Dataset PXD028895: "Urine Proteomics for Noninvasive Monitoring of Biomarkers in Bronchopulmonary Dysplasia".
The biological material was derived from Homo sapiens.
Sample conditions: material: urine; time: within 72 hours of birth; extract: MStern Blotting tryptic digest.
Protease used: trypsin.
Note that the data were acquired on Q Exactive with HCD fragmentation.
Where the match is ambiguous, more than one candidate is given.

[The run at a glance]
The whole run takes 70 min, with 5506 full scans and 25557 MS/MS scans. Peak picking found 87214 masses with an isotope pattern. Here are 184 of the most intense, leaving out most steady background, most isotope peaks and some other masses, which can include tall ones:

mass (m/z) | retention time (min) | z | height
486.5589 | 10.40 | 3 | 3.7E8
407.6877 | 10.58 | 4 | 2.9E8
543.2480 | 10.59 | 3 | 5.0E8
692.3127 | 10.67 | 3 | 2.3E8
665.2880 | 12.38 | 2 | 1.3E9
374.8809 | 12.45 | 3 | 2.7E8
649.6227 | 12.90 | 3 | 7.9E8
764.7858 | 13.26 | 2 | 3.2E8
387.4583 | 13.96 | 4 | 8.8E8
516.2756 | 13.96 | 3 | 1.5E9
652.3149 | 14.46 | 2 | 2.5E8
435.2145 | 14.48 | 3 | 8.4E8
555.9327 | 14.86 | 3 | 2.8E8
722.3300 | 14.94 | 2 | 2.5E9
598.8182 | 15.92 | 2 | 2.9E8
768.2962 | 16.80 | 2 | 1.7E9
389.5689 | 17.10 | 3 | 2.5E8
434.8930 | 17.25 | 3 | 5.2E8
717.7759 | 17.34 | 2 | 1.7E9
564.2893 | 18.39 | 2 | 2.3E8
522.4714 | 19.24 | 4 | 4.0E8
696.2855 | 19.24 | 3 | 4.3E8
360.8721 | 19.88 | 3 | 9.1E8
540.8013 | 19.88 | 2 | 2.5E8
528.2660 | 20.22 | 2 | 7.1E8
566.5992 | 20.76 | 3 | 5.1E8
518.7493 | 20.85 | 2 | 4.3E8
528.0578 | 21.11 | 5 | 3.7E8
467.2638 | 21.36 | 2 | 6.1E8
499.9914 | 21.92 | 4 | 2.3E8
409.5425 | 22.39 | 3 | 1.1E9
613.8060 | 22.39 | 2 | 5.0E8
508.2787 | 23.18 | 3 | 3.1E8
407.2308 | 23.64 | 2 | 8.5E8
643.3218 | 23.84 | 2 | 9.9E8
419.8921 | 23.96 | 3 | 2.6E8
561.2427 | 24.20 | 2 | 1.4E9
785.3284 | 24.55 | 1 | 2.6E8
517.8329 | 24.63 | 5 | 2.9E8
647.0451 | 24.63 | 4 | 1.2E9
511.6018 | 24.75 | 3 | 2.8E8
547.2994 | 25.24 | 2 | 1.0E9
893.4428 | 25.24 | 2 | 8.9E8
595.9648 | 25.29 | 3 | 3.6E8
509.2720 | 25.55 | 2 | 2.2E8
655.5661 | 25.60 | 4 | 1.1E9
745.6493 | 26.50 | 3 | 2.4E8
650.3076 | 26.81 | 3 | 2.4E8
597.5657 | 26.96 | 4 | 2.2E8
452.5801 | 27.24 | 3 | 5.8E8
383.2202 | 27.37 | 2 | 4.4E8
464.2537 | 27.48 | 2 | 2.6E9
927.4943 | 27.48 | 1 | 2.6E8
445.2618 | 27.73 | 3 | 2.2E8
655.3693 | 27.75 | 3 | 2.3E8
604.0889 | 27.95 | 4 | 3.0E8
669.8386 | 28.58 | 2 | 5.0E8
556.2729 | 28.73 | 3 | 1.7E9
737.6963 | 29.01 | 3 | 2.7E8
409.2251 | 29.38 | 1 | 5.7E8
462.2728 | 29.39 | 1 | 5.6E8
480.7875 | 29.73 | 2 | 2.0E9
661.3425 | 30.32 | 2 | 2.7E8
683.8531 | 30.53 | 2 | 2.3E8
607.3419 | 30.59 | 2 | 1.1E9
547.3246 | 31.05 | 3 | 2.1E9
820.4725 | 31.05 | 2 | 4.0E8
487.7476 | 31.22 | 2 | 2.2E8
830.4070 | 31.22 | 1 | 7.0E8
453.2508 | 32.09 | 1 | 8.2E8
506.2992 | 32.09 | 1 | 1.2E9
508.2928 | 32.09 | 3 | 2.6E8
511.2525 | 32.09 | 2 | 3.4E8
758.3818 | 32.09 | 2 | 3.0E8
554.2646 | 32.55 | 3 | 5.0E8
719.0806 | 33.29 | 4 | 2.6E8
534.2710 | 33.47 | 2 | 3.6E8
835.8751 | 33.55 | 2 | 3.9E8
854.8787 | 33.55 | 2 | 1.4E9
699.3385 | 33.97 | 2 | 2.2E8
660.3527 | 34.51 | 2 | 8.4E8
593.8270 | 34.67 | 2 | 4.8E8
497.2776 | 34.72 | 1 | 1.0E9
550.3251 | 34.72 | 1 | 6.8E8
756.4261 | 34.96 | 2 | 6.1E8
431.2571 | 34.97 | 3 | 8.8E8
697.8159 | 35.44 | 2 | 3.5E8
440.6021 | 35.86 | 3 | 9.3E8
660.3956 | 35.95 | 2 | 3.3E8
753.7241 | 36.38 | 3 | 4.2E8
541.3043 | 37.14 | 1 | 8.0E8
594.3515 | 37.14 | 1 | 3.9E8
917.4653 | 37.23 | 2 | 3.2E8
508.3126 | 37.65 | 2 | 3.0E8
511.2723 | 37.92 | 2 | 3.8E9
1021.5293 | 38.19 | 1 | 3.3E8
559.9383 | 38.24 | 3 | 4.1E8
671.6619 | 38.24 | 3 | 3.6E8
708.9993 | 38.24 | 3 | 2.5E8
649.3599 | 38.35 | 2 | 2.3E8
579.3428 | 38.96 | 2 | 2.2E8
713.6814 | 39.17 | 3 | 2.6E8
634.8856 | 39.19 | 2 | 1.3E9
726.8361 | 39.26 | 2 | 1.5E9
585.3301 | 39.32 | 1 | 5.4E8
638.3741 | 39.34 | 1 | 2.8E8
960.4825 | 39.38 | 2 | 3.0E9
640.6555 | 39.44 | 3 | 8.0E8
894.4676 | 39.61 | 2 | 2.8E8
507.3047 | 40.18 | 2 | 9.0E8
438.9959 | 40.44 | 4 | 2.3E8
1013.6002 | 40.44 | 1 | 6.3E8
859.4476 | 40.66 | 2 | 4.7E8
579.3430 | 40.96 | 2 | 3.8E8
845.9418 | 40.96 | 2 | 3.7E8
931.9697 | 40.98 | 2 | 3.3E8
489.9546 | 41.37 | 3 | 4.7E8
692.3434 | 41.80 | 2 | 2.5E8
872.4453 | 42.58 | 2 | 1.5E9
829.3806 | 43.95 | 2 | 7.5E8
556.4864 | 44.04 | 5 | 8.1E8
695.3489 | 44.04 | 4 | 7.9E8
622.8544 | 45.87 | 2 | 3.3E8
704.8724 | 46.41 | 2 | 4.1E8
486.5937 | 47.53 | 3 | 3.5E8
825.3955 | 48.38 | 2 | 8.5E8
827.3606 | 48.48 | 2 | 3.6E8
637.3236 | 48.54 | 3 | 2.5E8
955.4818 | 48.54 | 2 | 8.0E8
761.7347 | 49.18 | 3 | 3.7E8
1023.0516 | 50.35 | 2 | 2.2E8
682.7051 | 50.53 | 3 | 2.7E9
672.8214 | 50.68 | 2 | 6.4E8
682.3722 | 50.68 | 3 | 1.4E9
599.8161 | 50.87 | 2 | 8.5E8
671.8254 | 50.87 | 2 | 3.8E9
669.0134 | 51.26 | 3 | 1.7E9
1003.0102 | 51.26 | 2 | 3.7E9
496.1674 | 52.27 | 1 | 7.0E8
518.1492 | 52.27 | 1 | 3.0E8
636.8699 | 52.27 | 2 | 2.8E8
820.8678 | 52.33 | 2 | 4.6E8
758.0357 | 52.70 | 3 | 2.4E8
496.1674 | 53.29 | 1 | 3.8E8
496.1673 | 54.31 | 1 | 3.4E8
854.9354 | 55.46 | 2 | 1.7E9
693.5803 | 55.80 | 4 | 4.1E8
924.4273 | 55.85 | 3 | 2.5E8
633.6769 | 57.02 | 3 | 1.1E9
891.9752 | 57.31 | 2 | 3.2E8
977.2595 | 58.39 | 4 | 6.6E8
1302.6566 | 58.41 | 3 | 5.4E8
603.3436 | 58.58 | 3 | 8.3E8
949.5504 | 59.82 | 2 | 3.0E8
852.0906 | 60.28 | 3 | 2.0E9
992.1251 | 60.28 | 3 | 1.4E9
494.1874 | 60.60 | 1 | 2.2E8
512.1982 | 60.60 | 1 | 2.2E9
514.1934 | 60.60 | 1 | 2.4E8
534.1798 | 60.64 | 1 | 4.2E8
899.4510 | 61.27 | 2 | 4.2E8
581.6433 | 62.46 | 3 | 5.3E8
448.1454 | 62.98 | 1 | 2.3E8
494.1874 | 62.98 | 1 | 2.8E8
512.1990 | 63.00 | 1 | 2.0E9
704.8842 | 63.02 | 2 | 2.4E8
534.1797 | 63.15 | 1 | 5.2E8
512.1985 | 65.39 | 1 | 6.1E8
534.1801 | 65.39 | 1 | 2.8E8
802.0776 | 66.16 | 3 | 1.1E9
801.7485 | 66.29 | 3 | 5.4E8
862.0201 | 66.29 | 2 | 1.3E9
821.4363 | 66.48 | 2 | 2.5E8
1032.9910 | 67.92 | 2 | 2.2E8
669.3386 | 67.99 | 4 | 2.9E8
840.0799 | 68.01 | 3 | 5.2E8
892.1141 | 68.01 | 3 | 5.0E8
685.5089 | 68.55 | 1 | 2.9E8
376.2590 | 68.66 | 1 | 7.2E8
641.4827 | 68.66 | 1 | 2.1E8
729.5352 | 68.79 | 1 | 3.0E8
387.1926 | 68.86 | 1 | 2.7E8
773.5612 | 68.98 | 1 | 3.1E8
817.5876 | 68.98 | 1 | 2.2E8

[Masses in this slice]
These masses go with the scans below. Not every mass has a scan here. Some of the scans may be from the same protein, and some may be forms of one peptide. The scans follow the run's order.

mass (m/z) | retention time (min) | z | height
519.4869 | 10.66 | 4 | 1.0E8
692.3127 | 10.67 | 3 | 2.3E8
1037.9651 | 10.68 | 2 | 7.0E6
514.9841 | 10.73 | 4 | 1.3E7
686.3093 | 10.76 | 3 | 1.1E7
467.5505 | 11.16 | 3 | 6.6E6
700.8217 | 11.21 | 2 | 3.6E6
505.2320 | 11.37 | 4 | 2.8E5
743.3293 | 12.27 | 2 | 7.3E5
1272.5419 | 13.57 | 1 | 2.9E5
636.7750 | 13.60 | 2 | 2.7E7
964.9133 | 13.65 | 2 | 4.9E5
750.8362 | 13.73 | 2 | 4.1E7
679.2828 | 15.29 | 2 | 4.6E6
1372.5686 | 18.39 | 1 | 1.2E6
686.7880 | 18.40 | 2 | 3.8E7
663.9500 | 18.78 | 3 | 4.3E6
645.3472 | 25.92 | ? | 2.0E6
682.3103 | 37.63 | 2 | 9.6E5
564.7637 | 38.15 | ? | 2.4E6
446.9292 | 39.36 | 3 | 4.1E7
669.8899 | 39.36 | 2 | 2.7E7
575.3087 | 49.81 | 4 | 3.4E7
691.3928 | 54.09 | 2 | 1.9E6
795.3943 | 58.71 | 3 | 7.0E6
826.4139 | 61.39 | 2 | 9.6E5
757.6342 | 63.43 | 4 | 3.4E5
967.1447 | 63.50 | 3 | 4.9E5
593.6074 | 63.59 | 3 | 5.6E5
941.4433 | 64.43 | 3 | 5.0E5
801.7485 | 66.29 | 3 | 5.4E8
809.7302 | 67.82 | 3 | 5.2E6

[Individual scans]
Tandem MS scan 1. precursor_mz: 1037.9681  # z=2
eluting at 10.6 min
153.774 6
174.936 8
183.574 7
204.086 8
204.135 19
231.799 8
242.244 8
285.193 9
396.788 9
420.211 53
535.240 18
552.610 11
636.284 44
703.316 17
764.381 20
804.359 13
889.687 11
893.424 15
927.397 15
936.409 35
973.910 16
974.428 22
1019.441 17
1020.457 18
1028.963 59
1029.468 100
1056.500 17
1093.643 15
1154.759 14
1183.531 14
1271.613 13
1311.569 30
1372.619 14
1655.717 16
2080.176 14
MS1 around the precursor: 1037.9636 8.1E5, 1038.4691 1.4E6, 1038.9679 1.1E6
Ranking:
1. KGVC[+57.0215]EETSGAYEKTDTDGK (secure)
From: Protein AMBP (AMBP, P02760)
Fragment matches: 204.135 -> y2 | 285.193 -> b3 | 420.211 -> y4 | 535.240 -> y5 | 636.284 -> y6 | 703.316 -> b6 | 764.381 -> y7 | 804.359 -> b7 | 893.424 -> y8 | 927.397 -> b17-H2O 2+ | 936.409 -> b17 2+ | 973.910 -> y18 2+ | 1019.441 -> b10 | 1028.963 -> precursor-H2O 2+ | 1029.468 -> precursor-NH3 2+ | 1056.500 -> y9 | 1311.569 -> b12 | 1372.619 -> y13 | 1655.717 -> b15

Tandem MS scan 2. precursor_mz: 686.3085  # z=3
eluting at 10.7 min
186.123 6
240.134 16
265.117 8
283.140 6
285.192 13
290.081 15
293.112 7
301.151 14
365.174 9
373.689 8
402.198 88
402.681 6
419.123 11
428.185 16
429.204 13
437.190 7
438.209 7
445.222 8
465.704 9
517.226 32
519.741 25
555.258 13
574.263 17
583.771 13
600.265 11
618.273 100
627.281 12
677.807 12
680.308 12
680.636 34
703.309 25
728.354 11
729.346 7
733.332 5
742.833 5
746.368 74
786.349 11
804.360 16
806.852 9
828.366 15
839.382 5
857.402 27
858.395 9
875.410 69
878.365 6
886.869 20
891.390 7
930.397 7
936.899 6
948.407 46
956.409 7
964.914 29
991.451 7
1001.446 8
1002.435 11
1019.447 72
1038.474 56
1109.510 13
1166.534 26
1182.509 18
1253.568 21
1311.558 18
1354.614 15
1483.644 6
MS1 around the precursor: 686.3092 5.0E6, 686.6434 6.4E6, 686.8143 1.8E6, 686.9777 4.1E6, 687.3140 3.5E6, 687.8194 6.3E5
Compared with scan 1, this peptide measures about 18.02 Da lighter. The peaks in common include that scan's b3, b6, b7, b10 and b12. Moved by the same mass: that scan's y4 to 402.198, y5 to 517.226, y6 to 618.273, y7 to 746.368, y8 to 875.410.
Ranking:
1. KGVC[+57.0215]EETSGAYEKTDTD[-18.0106]GK (favoured)
2. KGVC[+57.0215]EETSGAYEKTDT[-18.0106]DGK (outside chance)
The site of the modification is ambiguous.
From: Protein AMBP (AMBP, P02760)
Fragment matches under the best match: 186.123 -> b2 | 265.117 -> YE-CO internal | 283.140 -> y3-H2O | 285.192 -> b3 | 290.081 -> C[+57.0215]E internal | 293.112 -> YE internal | 301.151 -> y3 | 365.174 -> y7-NH3 2+ | 373.689 -> y7 2+ | 402.198 -> y4 | 402.681 -> b7 2+ | 419.123 -> C[+57.0215]EE internal | 429.204 -> y8-H2O 2+ | 437.190 -> b8-H2O 2+ | 438.209 -> y8 2+ | 445.222 -> b4 | 465.704 -> b9-H2O 2+ | 517.226 -> y5 | 519.741 -> y9 2+ | 555.258 -> y10 2+ | 574.263 -> b5 | 583.771 -> y11 2+ | 600.265 -> y6-H2O | 618.273 -> y6 | 627.281 -> y12 2+ | 677.807 -> y13 2+ | 680.308 -> precursor-H2O 3+ | 680.636 -> precursor-NH3 3+ | 703.309 -> b6 | 728.354 -> y7-H2O | 729.346 -> y7-NH3 | 733.332 -> y14-H2O 2+ | 746.368 -> y7 | 786.349 -> b7-H2O | 804.360 -> b7 | 806.852 -> y15 2+ | 828.366 -> b15 2+ | 857.402 -> y8-H2O | 875.410 -> y8 | 886.869 -> y16 2+ | 891.390 -> b8 | 930.397 -> b9-H2O | 948.407 -> b9 | 956.409 -> y18-NH3 2+ | 964.914 -> y18 2+ | 991.451 -> a10 | 1019.447 -> b10 | 1038.474 -> y9 | 1109.510 -> y10 | 1166.534 -> y11 | 1182.509 -> b11 | 1253.568 -> y12 | 1311.558 -> b12 | 1354.614 -> y13 | 1483.644 -> y14

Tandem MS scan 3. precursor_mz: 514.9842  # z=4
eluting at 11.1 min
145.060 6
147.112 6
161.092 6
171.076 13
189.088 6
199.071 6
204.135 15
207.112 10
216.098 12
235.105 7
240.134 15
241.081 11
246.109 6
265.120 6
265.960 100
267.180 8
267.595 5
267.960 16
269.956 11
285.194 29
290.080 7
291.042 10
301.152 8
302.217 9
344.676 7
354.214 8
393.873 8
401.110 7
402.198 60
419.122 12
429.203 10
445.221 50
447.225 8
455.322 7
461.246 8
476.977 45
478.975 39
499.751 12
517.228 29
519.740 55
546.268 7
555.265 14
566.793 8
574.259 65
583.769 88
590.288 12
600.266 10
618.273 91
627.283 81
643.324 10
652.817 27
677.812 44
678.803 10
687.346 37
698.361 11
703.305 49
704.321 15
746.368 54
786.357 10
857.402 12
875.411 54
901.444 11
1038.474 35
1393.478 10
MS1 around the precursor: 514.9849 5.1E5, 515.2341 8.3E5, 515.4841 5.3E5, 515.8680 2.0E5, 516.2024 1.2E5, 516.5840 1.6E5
Compared with scan 1, the neutral mass is about 18.01 Da lighter. The peaks in common include that scan's b3, b6 and y2. Moved by the same mass: that scan's y4 to 402.198, y5 to 517.228, y6 to 618.273, y7 to 746.368, y8 to 875.411.
Ranking:
1. KGVC[+57.0215]EETSGAYEKTDTD[-18.0106]GK (favoured)
2. KGVC[+57.0215]EETSGAYEKTDT[-18.0106]DGK (outside chance)
The site of the modification is ambiguous.
From: Protein AMBP (AMBP, P02760)
Fragment matches under the best match: 145.060 -> SG internal | 147.112 -> y1 | 161.092 -> TS-CO internal | 171.076 -> TD[-18.0106]-CO internal | 189.088 -> TS internal | 199.071 -> TD[-18.0106] internal | 204.135 -> y2 | 216.098 -> SGA internal | 246.109 -> TSG internal | 267.180 -> b3-H2O | 285.194 -> b3 | 290.080 -> C[+57.0215]E internal | 301.152 -> y3 | 401.110 -> C[+57.0215]EE-H2O internal | 402.198 -> y4 | 419.122 -> C[+57.0215]EE internal | 429.203 -> y8-H2O 2+ | 445.221 -> b4 | 517.228 -> y5 | 519.740 -> y9 2+ | 546.268 -> a5 | 555.265 -> y10 2+ | 574.259 -> b5 | 583.769 -> y11 2+ | 600.266 -> y6-H2O | 618.273 -> y6 | 627.283 -> y12 2+ | 677.812 -> y13 2+ | 703.305 -> b6 | 746.368 -> y7 | 786.357 -> b7-H2O | 857.402 -> y8-H2O | 875.411 -> y8 | 1038.474 -> y9

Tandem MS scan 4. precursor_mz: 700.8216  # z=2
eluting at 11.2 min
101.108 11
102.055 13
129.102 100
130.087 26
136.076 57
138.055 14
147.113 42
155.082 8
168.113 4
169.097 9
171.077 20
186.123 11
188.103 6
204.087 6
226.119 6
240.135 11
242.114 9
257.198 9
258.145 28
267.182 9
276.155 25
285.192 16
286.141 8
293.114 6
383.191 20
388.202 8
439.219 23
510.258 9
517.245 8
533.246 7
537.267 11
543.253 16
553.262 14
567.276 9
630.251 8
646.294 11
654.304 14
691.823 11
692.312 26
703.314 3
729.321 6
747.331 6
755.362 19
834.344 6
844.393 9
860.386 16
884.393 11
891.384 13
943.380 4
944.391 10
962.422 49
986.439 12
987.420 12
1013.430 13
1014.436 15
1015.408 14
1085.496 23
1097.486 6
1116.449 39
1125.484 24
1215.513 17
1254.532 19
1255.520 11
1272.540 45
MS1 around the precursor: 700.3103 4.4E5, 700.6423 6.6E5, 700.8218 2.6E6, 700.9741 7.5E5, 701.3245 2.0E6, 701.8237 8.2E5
Ranking:
1. KGVCEETSGAYEK (secure)
From: Protein AMBP (AMBP, P02760)
Fragment matches: 101.108 -> a1 | 102.055 -> imm E | 129.102 -> y1-H2O | 130.087 -> y1-NH3 | 136.076 -> imm Y | 147.113 -> y1 | 168.113 -> b2-H2O | 169.097 -> b2-NH3 | 186.123 -> b2 | 257.198 -> a3 | 258.145 -> y2-H2O | 267.182 -> b3-H2O | 276.155 -> y2 | 285.192 -> b3 | 293.114 -> YE internal | 388.202 -> b4 | 439.219 -> y3 | 510.258 -> y4 | 517.245 -> b5 | 567.276 -> y5 | 646.294 -> b6 | 654.304 -> y6 | 691.823 -> precursor-H2O 2+ | 692.312 -> precursor-NH3 2+ | 729.321 -> b7-H2O | 747.331 -> b7 | 755.362 -> y7 | 884.393 -> y8 | 891.384 -> b9 | 962.422 -> b10 | 1013.430 -> y9 | 1014.436 -> y9 M+1 | 1097.486 -> a11 | 1116.449 -> y10 | 1125.484 -> b11 | 1215.513 -> y11 | 1254.532 -> b12 | 1255.520 -> y12-NH3 | 1272.540 -> y12

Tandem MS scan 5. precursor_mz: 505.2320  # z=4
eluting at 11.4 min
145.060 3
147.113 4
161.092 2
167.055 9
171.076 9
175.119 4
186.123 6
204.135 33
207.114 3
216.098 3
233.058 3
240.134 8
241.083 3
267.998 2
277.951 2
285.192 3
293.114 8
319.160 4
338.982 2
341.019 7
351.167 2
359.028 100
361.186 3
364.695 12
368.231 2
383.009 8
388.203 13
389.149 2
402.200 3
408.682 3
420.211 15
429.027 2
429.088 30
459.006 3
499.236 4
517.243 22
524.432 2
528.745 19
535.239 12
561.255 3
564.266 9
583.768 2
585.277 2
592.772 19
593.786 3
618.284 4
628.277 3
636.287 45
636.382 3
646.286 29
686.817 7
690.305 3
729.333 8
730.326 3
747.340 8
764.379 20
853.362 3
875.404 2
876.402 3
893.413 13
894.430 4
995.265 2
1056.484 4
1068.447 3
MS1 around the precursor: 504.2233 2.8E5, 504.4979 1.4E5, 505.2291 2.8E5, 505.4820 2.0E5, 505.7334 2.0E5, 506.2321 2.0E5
Compared with scan 1, the neutral mass is about 57.02 Da lighter. The peaks in common include scan 1's b3, y2, y4, y5, y6, y7, y8 and y9. Shifted by that mass: scan 1's b6 to 646.286, b7 to 747.340.
Ranking:
1. KGVCEETSGAYEKTDTDGK (secure)
From: Protein AMBP (AMBP, P02760)
Fragment matches: 145.060 -> SG internal | 147.113 -> y1 | 186.123 -> b2 | 204.135 -> y2 | 216.098 -> SGA internal | 233.058 -> CE internal | 285.192 -> b3 | 293.114 -> YE internal | 319.160 -> y3 | 388.203 -> b4 | 389.149 -> GVCE internal | 402.200 -> y4-H2O | 408.682 -> b8-H2O 2+ | 420.211 -> y4 | 499.236 -> b5-H2O | 517.243 -> b5 | 528.745 -> y9 2+ | 535.239 -> y5 | 564.266 -> y10 2+ | 583.768 -> y11-H2O 2+ | 592.772 -> y11 2+ | 628.277 -> b6-H2O | 636.287 -> y6 | 646.286 -> b6 | 686.817 -> y13 2+ | 729.333 -> b7-H2O | 747.340 -> b7 | 764.379 -> y7 | 875.404 -> y8-H2O | 876.402 -> y8-NH3 | 893.413 -> y8 | 1056.484 -> y9

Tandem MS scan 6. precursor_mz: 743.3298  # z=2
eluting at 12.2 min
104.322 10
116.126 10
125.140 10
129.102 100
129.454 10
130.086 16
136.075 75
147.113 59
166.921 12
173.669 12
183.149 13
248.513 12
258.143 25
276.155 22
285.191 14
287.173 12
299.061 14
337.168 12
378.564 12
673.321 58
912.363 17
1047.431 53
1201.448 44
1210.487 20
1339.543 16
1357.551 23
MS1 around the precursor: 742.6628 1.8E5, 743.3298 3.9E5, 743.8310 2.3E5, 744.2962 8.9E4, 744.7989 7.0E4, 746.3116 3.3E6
Ranking:
1. KGVC[+57.0215]EETS[+27.9949]GAYEK (outside chance)
2. KGVC[+57.0215]EET[+27.9949]SGAYEK (outside chance)
The site of the modification is ambiguous.
From: Protein AMBP (AMBP, P02760), if the peptide is right
Fragment matches under the best match: 129.102 -> y1-H2O | 130.086 -> y1-NH3 | 136.075 -> imm Y | 147.113 -> y1 | 258.143 -> y2-H2O | 276.155 -> y2 | 285.191 -> b3 | 1047.431 -> b10 | 1201.448 -> y10 | 1210.487 -> b11 | 1339.543 -> b12 | 1357.551 -> y12

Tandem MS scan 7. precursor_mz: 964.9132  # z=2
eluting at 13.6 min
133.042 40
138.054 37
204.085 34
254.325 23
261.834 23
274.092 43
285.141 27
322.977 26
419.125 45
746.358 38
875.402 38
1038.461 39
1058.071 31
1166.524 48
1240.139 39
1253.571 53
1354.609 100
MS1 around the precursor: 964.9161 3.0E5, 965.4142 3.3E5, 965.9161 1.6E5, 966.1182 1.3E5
Ranking:
1. GVC[+57.0215]EETSGAYEKTDTD[-18.0106]GK (outside chance)
2. GVC[+57.0215]EETSGAYEKTD[-18.0106]TDGK (outside chance)
The site of the modification is ambiguous.
From: Protein AMBP (AMBP, P02760), if the peptide is right
Fragment matches under the best match: 133.042 -> imm C(cam) | 746.358 -> y7 | 875.402 -> y8 | 1038.461 -> y9 | 1166.524 -> y11 | 1253.571 -> y12 | 1354.609 -> y13

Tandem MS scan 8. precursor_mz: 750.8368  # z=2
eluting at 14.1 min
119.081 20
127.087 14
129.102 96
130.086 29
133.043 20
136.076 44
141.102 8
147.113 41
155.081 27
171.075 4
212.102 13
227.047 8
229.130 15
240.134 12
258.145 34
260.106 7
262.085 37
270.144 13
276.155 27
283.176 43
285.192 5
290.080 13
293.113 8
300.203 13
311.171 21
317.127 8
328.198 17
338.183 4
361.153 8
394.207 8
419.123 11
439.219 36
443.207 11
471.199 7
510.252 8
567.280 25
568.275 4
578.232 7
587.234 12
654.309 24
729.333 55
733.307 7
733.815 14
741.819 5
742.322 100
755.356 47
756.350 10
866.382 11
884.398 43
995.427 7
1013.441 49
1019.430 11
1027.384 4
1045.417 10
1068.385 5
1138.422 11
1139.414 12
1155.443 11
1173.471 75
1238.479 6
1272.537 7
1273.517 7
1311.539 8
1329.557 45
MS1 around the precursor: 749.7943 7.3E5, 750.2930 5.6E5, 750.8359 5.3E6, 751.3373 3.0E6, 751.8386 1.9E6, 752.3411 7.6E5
Relative to scan 4, the neutral mass is about 100.03 Da heavier. Shared peaks include that scan's y2, y3, y4, y5, y6, y7, y8 and y9.
Ranking:
1. [+43.0058]-KGVC[+57.0215]EETSGAYEK (probable)
From: Protein AMBP (AMBP, P02760)
Fragment matches: 129.102 -> y1-H2O | 130.086 -> y1-NH3 | 133.043 -> imm C(cam) | 136.076 -> imm Y | 147.113 -> y1 | 212.102 -> b2-NH3 | 229.130 -> b2 | 258.145 -> y2-H2O | 260.106 -> VC[+57.0215] internal | 262.085 -> C[+57.0215]E-CO internal | 276.155 -> y2 | 290.080 -> C[+57.0215]E internal | 293.113 -> YE internal | 300.203 -> a3 | 311.171 -> b3-NH3 | 317.127 -> GVC[+57.0215] internal | 328.198 -> b3 | 419.123 -> C[+57.0215]EE internal | 439.219 -> y3 | 471.199 -> b4-NH3 | 510.252 -> y4 | 567.280 -> y5 | 578.232 -> y10-H2O 2+ | 587.234 -> y10 2+ | 654.309 -> y6 | 742.322 -> precursor-NH3 2+ | 755.356 -> y7 | 866.382 -> y8-H2O | 884.398 -> y8 | 995.427 -> y9-H2O | 1013.441 -> y9 | 1045.417 -> b10-NH3 | 1173.471 -> y10 | 1272.537 -> y11 | 1311.539 -> y12-H2O | 1329.557 -> y12

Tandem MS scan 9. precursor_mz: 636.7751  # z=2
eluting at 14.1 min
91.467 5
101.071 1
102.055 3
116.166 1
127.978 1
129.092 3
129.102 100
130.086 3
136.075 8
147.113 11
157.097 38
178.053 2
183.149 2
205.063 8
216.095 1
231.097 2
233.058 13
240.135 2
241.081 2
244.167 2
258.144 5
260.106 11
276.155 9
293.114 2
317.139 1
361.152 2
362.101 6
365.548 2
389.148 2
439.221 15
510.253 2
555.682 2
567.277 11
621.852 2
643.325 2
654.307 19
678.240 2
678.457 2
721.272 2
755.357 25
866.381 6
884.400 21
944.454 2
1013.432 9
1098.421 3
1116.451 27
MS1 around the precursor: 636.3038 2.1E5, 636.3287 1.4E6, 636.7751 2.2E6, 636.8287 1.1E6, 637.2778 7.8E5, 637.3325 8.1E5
Relative to scan 4, this peptide measures about 128.09 Da lighter. The peaks in common include scan 4's y3, y4, y5, y6, y7, y8, y9 and y10. Moved by the same mass: scan 4's b3 to 157.097 (b2 here), b4 to 260.106 (b3 here), b5 to 389.148 (b4 here).
Ranking:
1. GVCEETSGAYEK (secure)
From: Protein AMBP (AMBP, P02760)
Fragment matches: 102.055 -> imm E | 129.102 -> a2 | 130.086 -> y1-NH3 | 136.075 -> imm Y | 147.113 -> y1 | 157.097 -> b2 | 205.063 -> CE-CO internal | 216.095 -> SGA internal | 231.097 -> ET internal | 233.058 -> CE internal | 258.144 -> y2-H2O | 260.106 -> b3 | 276.155 -> y2 | 293.114 -> YE internal | 361.152 -> a4 | 362.101 -> CEE internal | 389.148 -> b4 | 439.221 -> y3 | 510.253 -> y4 | 567.277 -> y5 | 654.307 -> y6 | 755.357 -> y7 | 866.381 -> y8-H2O | 884.400 -> y8 | 1013.432 -> y9 | 1116.451 -> y10

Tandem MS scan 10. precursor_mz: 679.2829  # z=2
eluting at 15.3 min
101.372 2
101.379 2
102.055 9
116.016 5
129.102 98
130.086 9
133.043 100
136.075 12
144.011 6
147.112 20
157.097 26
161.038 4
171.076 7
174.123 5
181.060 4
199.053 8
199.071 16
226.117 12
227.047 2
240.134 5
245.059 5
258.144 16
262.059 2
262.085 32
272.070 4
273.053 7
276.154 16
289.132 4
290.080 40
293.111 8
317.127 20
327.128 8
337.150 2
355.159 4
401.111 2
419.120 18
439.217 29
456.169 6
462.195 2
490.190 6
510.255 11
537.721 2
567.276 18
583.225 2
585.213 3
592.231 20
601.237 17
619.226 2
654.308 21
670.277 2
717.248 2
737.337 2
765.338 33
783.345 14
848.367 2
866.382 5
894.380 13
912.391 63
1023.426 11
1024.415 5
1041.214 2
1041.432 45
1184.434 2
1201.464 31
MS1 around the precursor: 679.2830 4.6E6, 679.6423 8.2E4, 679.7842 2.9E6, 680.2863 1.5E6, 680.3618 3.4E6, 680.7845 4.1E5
Relative to scan 9, the neutral mass is about 85.02 Da heavier. Shared peaks include scan 9's b2, y1, y2, y3, y4, y5 and y6. Shifted by that mass: that scan's y10 to 1201.464.
Ranking:
1. GVC[+57.0215]EET[+27.9949]SGAYEK (probable)
From: Protein AMBP (AMBP, P02760)
Fragment matches: 102.055 -> imm E | 129.102 -> a2 | 130.086 -> y1-NH3 | 133.043 -> imm C(cam) | 136.075 -> imm Y | 147.112 -> y1 | 157.097 -> b2 | 258.144 -> y2-H2O | 262.085 -> C[+57.0215]E-CO internal | 272.070 -> C[+57.0215]E-H2O internal | 276.154 -> y2 | 289.132 -> a3 | 290.080 -> C[+57.0215]E internal | 293.111 -> YE internal | 317.127 -> b3 | 401.111 -> C[+57.0215]EE-H2O internal | 419.120 -> C[+57.0215]EE internal | 439.217 -> y3 | 510.255 -> y4 | 567.276 -> y5 | 592.231 -> y10-H2O 2+ | 601.237 -> y10 2+ | 654.308 -> y6 | 670.277 -> precursor-H2O 2+ | 765.338 -> y7-H2O | 783.345 -> y7 | 894.380 -> y8-H2O | 912.391 -> y8 | 1023.426 -> y9-H2O | 1024.415 -> y9-NH3 | 1041.432 -> y9 | 1184.434 -> y10-NH3 | 1201.464 -> y10

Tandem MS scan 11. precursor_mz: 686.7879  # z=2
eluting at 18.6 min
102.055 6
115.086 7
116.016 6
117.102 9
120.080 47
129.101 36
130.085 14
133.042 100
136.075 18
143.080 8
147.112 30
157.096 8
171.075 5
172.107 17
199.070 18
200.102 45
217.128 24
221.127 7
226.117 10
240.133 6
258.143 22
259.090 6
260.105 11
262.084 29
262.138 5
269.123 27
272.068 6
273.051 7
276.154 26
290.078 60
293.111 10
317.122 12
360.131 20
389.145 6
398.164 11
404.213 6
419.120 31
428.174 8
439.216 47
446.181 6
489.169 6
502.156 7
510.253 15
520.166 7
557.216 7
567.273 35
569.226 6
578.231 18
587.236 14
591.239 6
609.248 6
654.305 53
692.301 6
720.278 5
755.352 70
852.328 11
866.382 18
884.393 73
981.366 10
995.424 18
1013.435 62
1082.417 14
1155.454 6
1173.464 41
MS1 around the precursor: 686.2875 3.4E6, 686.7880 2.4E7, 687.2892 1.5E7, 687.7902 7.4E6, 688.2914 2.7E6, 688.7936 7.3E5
Against scan 9, this peptide measures about 100.03 Da heavier. Shared peaks include scan 9's y2, y3, y4, y5, y6, y7, y8 and y9. Moved by the same mass: that scan's b3 to 360.131, b4 to 489.169.
Ranking:
1. [+43.0058]-GVC[+57.0215]EETSGAYEK (probable)
From: Protein AMBP (AMBP, P02760)
Fragment matches: 102.055 -> imm E | 129.101 -> y1-H2O | 130.085 -> y1-NH3 | 133.042 -> imm C(cam) | 136.075 -> imm Y | 147.112 -> y1 | 172.107 -> a2 | 200.102 -> b2 | 258.143 -> y2-H2O | 259.090 -> EE internal | 260.105 -> VC[+57.0215] internal | 262.084 -> C[+57.0215]E-CO internal | 272.068 -> C[+57.0215]E-H2O internal | 276.154 -> y2 | 290.078 -> C[+57.0215]E internal | 293.111 -> YE internal | 360.131 -> b3 | 389.145 -> VC[+57.0215]E internal | 419.120 -> C[+57.0215]EE internal | 439.216 -> y3 | 489.169 -> b4 | 510.253 -> y4 | 520.166 -> C[+57.0215]EET internal | 567.273 -> y5 | 578.231 -> y10-H2O 2+ | 587.236 -> y10 2+ | 654.305 -> y6 | 755.352 -> y7 | 866.382 -> y8-H2O | 884.393 -> y8 | 995.424 -> y9-H2O | 1013.435 -> y9 | 1155.454 -> y10-H2O | 1173.464 -> y10

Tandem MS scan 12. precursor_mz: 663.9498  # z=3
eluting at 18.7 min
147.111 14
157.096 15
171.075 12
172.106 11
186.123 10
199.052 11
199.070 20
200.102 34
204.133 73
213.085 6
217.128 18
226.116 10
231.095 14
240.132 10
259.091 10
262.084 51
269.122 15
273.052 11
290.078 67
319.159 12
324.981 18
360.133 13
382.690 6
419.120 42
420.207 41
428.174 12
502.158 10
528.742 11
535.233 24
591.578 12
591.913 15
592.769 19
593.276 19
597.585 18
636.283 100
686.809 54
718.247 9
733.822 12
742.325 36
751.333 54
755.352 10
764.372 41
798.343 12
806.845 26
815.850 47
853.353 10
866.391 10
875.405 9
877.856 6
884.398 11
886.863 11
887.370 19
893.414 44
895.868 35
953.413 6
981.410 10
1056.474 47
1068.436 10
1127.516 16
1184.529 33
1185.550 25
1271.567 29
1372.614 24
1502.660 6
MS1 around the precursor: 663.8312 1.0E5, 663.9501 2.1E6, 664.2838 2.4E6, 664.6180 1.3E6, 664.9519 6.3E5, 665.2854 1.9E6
Relative to scan 11, the neutral mass is about 617.27 Da heavier. Shared peaks include scan 11's b2, b3 and y1. Shifted by that mass: that scan's y2 to 893.414 (y8 here), y3 to 1056.474 (y9 here), y4 to 1127.516 (y10 here), y5 to 1184.529 (y11 here), y6 to 1271.567 (y12 here).
Ranking:
1. [+43.0058]-GVC[+57.0215]EETSGAYEKTDTDGK (favoured)
From: Protein AMBP (AMBP, P02760), if the peptide is right
Fragment matches: 147.111 -> y1 | 172.106 -> a2 | 186.123 -> y2-H2O | 200.102 -> b2 | 204.133 -> y2 | 213.085 -> ET-H2O internal | 231.095 -> ET internal | 259.091 -> EE internal | 262.084 -> C[+57.0215]E-CO internal | 290.078 -> C[+57.0215]E internal | 319.159 -> y3 | 360.133 -> b3 | 382.690 -> y7 2+ | 419.120 -> C[+57.0215]EE internal | 420.207 -> y4 | 528.742 -> y9 2+ | 535.233 -> y5 | 592.769 -> y11 2+ | 593.276 -> y11 2+ M+1 | 636.283 -> y6 | 686.809 -> y13 2+ | 742.325 -> y14-H2O 2+ | 751.333 -> y14 2+ | 764.372 -> y7 | 806.845 -> y15-H2O 2+ | 815.850 -> y15 2+ | 875.405 -> y8-H2O | 886.863 -> y16-H2O 2+ | 887.370 -> y16-H2O 2+ M+1 | 893.414 -> y8 | 895.868 -> y16 2+ | 1056.474 -> y9 | 1127.516 -> y10 | 1184.529 -> y11 | 1271.567 -> y12 | 1372.614 -> y13

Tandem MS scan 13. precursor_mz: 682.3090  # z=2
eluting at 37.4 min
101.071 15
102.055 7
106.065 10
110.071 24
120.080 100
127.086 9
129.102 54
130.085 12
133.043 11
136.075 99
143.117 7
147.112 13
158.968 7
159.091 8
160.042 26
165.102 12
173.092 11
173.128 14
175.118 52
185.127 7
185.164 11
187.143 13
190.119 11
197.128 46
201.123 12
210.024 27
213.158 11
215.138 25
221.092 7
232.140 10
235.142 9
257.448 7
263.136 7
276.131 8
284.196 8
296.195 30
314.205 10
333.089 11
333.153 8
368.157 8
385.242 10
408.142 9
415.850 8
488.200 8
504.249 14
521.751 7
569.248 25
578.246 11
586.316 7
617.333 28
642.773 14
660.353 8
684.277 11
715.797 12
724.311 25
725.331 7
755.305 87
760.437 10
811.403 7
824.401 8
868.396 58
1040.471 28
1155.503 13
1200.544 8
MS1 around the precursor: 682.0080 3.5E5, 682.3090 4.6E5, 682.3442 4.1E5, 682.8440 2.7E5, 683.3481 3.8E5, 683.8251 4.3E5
Ranking:
1. YGFQIADC[+57.0215]AYR (secure)
From: Immunoglobulin superfamily containing leucine-rich repeat protein (ISLR, O14498)
Fragment matches: 101.071 -> imm Q | 120.080 -> imm F | 133.043 -> imm C(cam) | 136.075 -> imm Y | 175.118 -> y1 | 221.092 -> b2 | 333.153 -> GFQ internal | 368.157 -> b3 | 569.248 -> y4 | 684.277 -> y5 | 755.305 -> y6 | 868.396 -> y7 | 1200.544 -> y10

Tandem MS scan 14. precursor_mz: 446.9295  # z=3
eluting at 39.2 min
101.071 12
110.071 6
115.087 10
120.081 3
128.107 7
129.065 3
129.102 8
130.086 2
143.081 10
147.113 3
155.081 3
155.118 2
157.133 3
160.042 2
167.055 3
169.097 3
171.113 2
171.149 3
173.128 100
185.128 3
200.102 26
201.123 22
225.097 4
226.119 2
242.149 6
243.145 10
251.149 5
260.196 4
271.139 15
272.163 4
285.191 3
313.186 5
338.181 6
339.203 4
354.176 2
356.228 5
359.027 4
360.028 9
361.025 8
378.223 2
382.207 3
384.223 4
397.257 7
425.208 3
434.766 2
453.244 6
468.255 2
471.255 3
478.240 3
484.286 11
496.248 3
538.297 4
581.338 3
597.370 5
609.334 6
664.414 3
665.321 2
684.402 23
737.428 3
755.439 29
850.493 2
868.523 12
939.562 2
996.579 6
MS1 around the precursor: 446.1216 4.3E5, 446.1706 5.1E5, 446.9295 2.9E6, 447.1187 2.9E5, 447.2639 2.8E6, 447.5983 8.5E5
Ranking:
1. TVAAGALASLSHLK (secure)
From: Immunoglobulin superfamily containing leucine-rich repeat protein (ISLR, O14498)
Fragment matches: 101.071 -> AG-CO internal | 110.071 -> imm H | 115.087 -> AA-CO internal | 129.065 -> AG internal | 129.102 -> y1-H2O | 130.086 -> y1-NH3 | 143.081 -> AA internal | 147.113 -> y1 | 157.133 -> AL-CO internal | 171.113 -> VA internal | 173.128 -> a2 | 185.128 -> AL internal | 200.102 -> AAG internal | 201.123 -> b2 | 225.097 -> SH internal | 242.149 -> VAA internal | 251.149 -> HL internal | 260.196 -> y2 | 271.139 -> AAGA internal | 272.163 -> b3 | 313.186 -> AGAL internal | 338.181 -> LSH internal | 378.223 -> y7 2+ | 382.207 -> b5-H2O | 397.257 -> y3 | 434.766 -> y8 2+ | 453.244 -> b6-H2O | 471.255 -> b6 | 484.286 -> y4 | 597.370 -> y5 | 684.402 -> y6 | 737.428 -> y7-H2O | 755.439 -> y7 | 868.523 -> y8 | 939.562 -> y9 | 996.579 -> y10

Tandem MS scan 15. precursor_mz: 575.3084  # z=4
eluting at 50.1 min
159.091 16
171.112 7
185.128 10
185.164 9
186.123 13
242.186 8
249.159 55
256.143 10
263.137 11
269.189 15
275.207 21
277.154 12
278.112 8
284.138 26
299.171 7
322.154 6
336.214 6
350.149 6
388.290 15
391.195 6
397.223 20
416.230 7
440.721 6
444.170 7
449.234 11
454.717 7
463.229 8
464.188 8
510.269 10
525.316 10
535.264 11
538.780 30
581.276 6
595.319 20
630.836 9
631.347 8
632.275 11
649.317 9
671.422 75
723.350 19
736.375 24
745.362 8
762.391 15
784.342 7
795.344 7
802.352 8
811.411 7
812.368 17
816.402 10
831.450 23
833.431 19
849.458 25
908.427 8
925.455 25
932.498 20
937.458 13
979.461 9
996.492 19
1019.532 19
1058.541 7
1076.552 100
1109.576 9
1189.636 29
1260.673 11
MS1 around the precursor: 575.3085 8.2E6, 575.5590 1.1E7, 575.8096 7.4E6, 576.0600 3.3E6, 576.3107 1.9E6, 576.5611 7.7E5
Ranking:
1. IYGKWYNLAIGSTC[+57.0215]PWLKK (secure)
From: Protein AMBP (AMBP, P02760)
Fragment matches: 159.091 -> imm W | 171.112 -> IG internal | 185.128 -> LA internal | 186.123 -> GK internal | 242.186 -> LK internal | 249.159 -> a2 | 256.143 -> PW-CO internal | 275.207 -> y2 | 277.154 -> b2 | 278.112 -> YN internal | 284.138 -> PW internal | 299.171 -> NLA internal | 322.154 -> WY-CO internal | 336.214 -> y5 2+ | 350.149 -> WY internal | 388.290 -> y3 | 391.195 -> YNL internal | 397.223 -> PWL internal | 416.230 -> y6 2+ | 444.170 -> C[+57.0215]PW internal | 454.717 -> b7-NH3 2+ | 463.229 -> b7 2+ | 464.188 -> WYN internal | 510.269 -> y8 2+ | 525.316 -> PWLK internal | 535.264 -> YGKW internal | 538.780 -> y9 2+ | 595.319 -> y10 2+ | 630.836 -> y11 2+ | 671.422 -> y5 | 811.411 -> b6 | 831.450 -> y6 | 908.427 -> b7-NH3 | 925.455 -> b7 | 932.498 -> y7 | 1019.532 -> y8 | 1058.541 -> y9-H2O | 1076.552 -> y9 | 1109.576 -> b9 | 1189.636 -> y10 | 1260.673 -> y11

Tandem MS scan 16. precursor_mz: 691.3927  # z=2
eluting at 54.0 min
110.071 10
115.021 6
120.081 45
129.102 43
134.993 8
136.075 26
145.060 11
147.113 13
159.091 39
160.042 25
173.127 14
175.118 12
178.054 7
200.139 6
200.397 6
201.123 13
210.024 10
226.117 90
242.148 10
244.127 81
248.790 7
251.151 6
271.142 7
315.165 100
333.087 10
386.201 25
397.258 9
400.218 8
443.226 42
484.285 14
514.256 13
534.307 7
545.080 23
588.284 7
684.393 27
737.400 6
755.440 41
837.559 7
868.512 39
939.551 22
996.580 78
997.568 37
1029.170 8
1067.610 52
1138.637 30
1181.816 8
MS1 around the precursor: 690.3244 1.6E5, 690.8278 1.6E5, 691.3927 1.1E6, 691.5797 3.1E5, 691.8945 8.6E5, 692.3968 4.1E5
Compared with scan 14, the neutral mass is about 43.00 Da heavier. The peaks in common include scan 14's y1, y3, y4, y6, y7, y8, y9 and y10. Moved by the same mass: that scan's b2 to 244.127, b3 to 315.165, b6 to 514.256.
Ranking:
1. [+43.0058]-TVAAGALASLSHLK (probable)
From: Immunoglobulin superfamily containing leucine-rich repeat protein (ISLR, O14498)
Fragment matches: 110.071 -> imm H | 129.102 -> y1-H2O | 145.060 -> b1 | 147.113 -> y1 | 173.127 -> SL-CO internal | 201.123 -> SL internal | 226.117 -> b2-H2O | 242.148 -> VAA internal | 244.127 -> b2 | 251.151 -> HL internal | 315.165 -> b3 | 386.201 -> b4 | 397.258 -> y3 | 443.226 -> b5 | 484.285 -> y4 | 514.256 -> b6 | 534.307 -> y11 2+ | 684.393 -> y6 | 755.440 -> y7 | 868.512 -> y8 | 939.551 -> y9 | 996.580 -> y10 | 1067.610 -> y11 | 1138.637 -> y12

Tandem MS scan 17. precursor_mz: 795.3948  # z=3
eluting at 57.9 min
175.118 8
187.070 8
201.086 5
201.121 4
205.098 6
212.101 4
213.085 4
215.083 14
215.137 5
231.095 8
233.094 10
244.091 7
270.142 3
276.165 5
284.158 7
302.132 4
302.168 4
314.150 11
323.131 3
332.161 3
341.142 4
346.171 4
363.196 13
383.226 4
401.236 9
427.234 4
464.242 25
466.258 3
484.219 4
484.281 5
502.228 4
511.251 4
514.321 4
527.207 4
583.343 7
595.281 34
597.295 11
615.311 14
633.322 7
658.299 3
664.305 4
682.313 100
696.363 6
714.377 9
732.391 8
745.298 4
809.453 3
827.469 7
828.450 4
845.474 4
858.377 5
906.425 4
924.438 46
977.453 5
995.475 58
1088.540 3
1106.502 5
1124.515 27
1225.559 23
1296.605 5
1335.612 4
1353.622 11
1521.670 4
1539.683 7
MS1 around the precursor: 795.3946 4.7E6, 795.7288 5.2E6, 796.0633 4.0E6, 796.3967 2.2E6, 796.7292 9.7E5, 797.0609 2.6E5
Ranking:
1. MTVSTLVLGEGATEAEISMTSTR (secure)
From: Protein AMBP (AMBP, P02760)
Fragment matches: 175.118 -> y1 | 187.070 -> GE internal | 201.086 -> EA internal | 201.121 -> TV internal | 205.098 -> a2 | 213.085 -> TE-H2O internal | 215.083 -> b2-H2O | 215.137 -> TL internal | 231.095 -> TE internal | 233.094 -> b2 | 244.091 -> GEG internal | 276.165 -> y2 | 284.158 -> STL-H2O internal | 302.132 -> ATE internal | 302.168 -> STL internal | 314.150 -> b3-H2O | 332.161 -> b3 | 346.171 -> y3-NH3 | 363.196 -> y3 | 401.236 -> VSTL internal | 464.242 -> y4 | 502.228 -> b5-H2O | 595.281 -> y5 | 615.311 -> b6-H2O | 633.322 -> b6 | 664.305 -> y6-H2O | 682.313 -> y6 | 714.377 -> b7-H2O | 732.391 -> b7 | 827.469 -> b8-H2O | 845.474 -> b8 | 906.425 -> y8-H2O | 924.438 -> y8 | 995.475 -> y9 | 1106.502 -> y10-H2O | 1124.515 -> y10 | 1225.559 -> y11 | 1296.605 -> y12 | 1335.612 -> y13-H2O | 1353.622 -> y13 | 1521.670 -> y15-H2O | 1539.683 -> y15

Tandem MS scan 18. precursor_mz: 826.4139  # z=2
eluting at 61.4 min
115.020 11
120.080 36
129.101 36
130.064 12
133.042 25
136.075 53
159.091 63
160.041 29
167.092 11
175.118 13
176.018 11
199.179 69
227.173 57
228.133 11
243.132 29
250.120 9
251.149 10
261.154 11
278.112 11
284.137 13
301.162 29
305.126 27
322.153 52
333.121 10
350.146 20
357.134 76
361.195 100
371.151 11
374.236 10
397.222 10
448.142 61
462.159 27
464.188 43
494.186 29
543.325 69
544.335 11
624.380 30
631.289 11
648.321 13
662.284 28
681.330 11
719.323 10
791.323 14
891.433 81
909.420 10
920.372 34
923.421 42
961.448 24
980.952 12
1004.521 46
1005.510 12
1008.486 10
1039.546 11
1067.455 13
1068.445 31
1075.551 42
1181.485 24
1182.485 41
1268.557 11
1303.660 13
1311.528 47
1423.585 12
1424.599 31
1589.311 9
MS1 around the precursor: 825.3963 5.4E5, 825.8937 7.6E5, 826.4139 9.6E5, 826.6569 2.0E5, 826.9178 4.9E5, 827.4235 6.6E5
Ranking:
1. WYNLAIGSTCPWLK (probable)
From: Protein AMBP (AMBP, P02760)
Fragment matches: 129.101 -> y1-H2O | 136.075 -> imm Y | 159.091 -> imm W | 322.153 -> a2 | 350.146 -> b2 | 397.222 -> PWL internal | 464.188 -> b3 | 543.325 -> y4 | 631.289 -> b5-NH3 | 648.321 -> b5 | 891.433 -> y8 | 1004.521 -> y9 | 1075.551 -> y10

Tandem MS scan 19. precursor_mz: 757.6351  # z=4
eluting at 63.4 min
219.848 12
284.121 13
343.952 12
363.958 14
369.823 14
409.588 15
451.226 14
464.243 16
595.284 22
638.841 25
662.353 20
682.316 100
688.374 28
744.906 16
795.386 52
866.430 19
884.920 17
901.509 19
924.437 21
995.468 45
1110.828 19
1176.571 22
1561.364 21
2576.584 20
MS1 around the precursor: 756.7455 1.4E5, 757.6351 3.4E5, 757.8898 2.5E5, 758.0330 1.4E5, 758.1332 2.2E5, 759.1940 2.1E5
Against scan 17, the neutral mass is about 643.35 Da heavier. Shared peaks include that scan's y4, y5, y6, y8 and y9.
Ranking:
1. KIMDRMTVSTLVLGEGATEAEISMTSTR (probable)
From: Protein AMBP (AMBP, P02760)
Fragment matches: 464.243 -> y4 | 595.284 -> y5 | 638.841 -> b11 2+ | 682.316 -> y6 | 688.374 -> b12 2+ | 744.906 -> b13 2+ | 795.386 -> y7 | 924.437 -> y8 | 995.468 -> y9

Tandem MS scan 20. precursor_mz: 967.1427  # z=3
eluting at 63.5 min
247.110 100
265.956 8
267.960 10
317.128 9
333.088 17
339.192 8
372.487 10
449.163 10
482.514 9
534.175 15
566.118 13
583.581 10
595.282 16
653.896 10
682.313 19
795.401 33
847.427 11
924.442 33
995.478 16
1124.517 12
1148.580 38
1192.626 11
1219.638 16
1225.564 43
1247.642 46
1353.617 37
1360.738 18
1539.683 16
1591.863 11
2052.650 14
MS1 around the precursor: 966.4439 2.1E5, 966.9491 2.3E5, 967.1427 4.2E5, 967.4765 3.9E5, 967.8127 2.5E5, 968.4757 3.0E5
Relative to scan 19, this peptide measures about 128.11 Da lighter. Shared peaks include that scan's y5, y6, y7, y8 and y9.
Ranking:
1. IMDRMTVSTLVLGEGATEAEISMTSTR (probable)
From: Protein AMBP (AMBP, P02760)
Fragment matches: 595.282 -> y5 | 682.313 -> y6 | 795.401 -> y7 | 847.427 -> b7 | 924.442 -> y8 | 995.478 -> y9 | 1124.517 -> y10 | 1148.580 -> b10 | 1225.564 -> y11 | 1247.642 -> b11 | 1353.617 -> y13 | 1360.738 -> b12 | 1539.683 -> y15

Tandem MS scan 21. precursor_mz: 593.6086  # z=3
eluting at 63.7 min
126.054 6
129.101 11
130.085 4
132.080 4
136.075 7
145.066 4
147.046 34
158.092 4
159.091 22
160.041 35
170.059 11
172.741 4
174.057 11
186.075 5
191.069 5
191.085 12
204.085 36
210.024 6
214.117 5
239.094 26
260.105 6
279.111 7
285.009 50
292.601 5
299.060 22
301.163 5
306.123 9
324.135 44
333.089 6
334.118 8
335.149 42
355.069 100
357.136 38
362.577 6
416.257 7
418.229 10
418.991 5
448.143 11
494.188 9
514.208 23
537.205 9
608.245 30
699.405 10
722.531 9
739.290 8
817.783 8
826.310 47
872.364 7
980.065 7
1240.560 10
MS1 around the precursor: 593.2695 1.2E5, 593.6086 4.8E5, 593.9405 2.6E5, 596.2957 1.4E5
Ranking:
1. FSGLWYVVSMASDC[+57.0215]R isolated at M+1 (probable)
From: Lipocalin-15 (LCN15, Q6UWW0)
Fragment matches: 136.075 -> imm Y | 158.092 -> y1-NH3 | 159.091 -> imm W | 260.105 -> y4-H2O 2+ | 335.149 -> y2 | 537.205 -> y4 | 608.245 -> y5 | 739.290 -> y6 | 826.310 -> y7

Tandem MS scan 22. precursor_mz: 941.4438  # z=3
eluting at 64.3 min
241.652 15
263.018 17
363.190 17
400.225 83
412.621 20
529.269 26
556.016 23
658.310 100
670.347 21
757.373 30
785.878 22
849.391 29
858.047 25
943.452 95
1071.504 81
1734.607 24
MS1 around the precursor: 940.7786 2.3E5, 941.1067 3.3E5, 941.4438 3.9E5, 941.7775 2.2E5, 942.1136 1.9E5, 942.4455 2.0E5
Ranking:
1. GFSWLSSDPGGLESDTLQWVEEPQR isolated at M+2 (probable)
From: C-type lectin domain family 14 member A (CLEC14A, Q86T13)
Fragment matches: 400.225 -> y3 | 529.269 -> y4 | 658.310 -> y5 | 757.373 -> y6 | 943.452 -> y7 | 1071.504 -> y8

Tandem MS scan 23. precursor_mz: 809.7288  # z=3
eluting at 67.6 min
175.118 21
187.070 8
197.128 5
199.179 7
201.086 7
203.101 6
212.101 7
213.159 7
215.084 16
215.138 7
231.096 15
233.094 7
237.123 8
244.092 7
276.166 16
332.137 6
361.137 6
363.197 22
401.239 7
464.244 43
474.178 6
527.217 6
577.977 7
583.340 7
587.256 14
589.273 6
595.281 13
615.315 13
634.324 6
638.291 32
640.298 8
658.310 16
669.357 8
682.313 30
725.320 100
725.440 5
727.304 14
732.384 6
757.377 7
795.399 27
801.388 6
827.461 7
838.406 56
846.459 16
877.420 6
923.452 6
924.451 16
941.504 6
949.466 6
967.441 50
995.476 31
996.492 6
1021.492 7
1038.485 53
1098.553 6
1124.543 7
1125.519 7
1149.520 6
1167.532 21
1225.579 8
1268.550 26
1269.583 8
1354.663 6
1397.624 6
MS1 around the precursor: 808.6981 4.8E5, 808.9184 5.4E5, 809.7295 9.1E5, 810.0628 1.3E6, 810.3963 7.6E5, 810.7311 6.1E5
Ranking: no reliable match

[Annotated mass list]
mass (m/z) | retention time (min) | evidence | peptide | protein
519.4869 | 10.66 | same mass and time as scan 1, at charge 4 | KGVC[+57.0215]EETSGAYEKTDTDGK | AMBP
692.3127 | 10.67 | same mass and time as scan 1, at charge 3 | KGVC[+57.0215]EETSGAYEKTDTDGK | AMBP
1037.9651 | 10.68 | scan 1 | KGVC[+57.0215]EETSGAYEKTDTDGK | AMBP
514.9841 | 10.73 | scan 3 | KGVC[+57.0215]EETSGAYEKTDTD[-18.0106]GK (site uncertain) | AMBP
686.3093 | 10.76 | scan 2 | KGVC[+57.0215]EETSGAYEKTDTD[-18.0106]GK (site uncertain) | AMBP
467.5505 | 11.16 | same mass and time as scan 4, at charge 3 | KGVCEETSGAYEK | AMBP
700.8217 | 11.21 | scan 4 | KGVCEETSGAYEK | AMBP
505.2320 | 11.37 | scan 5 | KGVCEETSGAYEKTDTDGK | AMBP
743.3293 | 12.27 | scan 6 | KGVC[+57.0215]EETS[+27.9949]GAYEK (only a guess) | AMBP, if the peptide is right
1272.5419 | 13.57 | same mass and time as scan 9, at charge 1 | GVCEETSGAYEK | AMBP
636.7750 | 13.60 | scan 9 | GVCEETSGAYEK | AMBP
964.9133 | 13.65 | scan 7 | GVC[+57.0215]EETSGAYEKTDTD[-18.0106]GK (only a guess) | AMBP, if the peptide is right
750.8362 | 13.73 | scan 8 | [+43.0058]-KGVC[+57.0215]EETSGAYEK | AMBP
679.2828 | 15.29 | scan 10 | GVC[+57.0215]EET[+27.9949]SGAYEK | AMBP
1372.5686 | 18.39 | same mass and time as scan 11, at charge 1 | [+43.0058]-GVC[+57.0215]EETSGAYEK | AMBP
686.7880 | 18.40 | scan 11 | [+43.0058]-GVC[+57.0215]EETSGAYEK | AMBP
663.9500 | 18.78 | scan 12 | [+43.0058]-GVC[+57.0215]EETSGAYEKTDTDGK (uncertain) | AMBP, if the peptide is right
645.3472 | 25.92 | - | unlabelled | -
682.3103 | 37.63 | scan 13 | YGFQIADC[+57.0215]AYR | ISLR
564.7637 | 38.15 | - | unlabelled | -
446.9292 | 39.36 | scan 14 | TVAAGALASLSHLK | ISLR
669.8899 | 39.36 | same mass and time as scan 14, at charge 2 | TVAAGALASLSHLK | ISLR
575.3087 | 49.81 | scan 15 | IYGKWYNLAIGSTC[+57.0215]PWLKK | AMBP
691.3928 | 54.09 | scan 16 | [+43.0058]-TVAAGALASLSHLK | ISLR
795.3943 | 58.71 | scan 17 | MTVSTLVLGEGATEAEISMTSTR | AMBP
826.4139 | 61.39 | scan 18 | WYNLAIGSTCPWLK | AMBP
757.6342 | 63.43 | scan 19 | KIMDRMTVSTLVLGEGATEAEISMTSTR | AMBP
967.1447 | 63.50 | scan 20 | IMDRMTVSTLVLGEGATEAEISMTSTR | AMBP
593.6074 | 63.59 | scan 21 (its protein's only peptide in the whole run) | FSGLWYVVSMASDC[+57.0215]R isolated at M+1 | LCN15 (rests on one peptide)
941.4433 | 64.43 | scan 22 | GFSWLSSDPGGLESDTLQWVEEPQR isolated at M+2 | CLEC14A
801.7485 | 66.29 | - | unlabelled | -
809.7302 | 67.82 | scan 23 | unlabelled | -

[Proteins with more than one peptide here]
- Scans 1, 2, 3, 4, 5, 8, 9, 10, 11, 15, 17, 18, 19 and 20: 8 peptides of Protein AMBP (AMBP, P02760). These scans cover residues 40-85 and 88-106 of its 352 residues. Scans 6, 7 and 12 may belong here too.
- Scans 13, 14 and 16: 2 peptides of Immunoglobulin superfamily containing leucine-rich repeat protein (ISLR, O14498). These scans cover residues 29-39 and 88-101 of its 428 residues.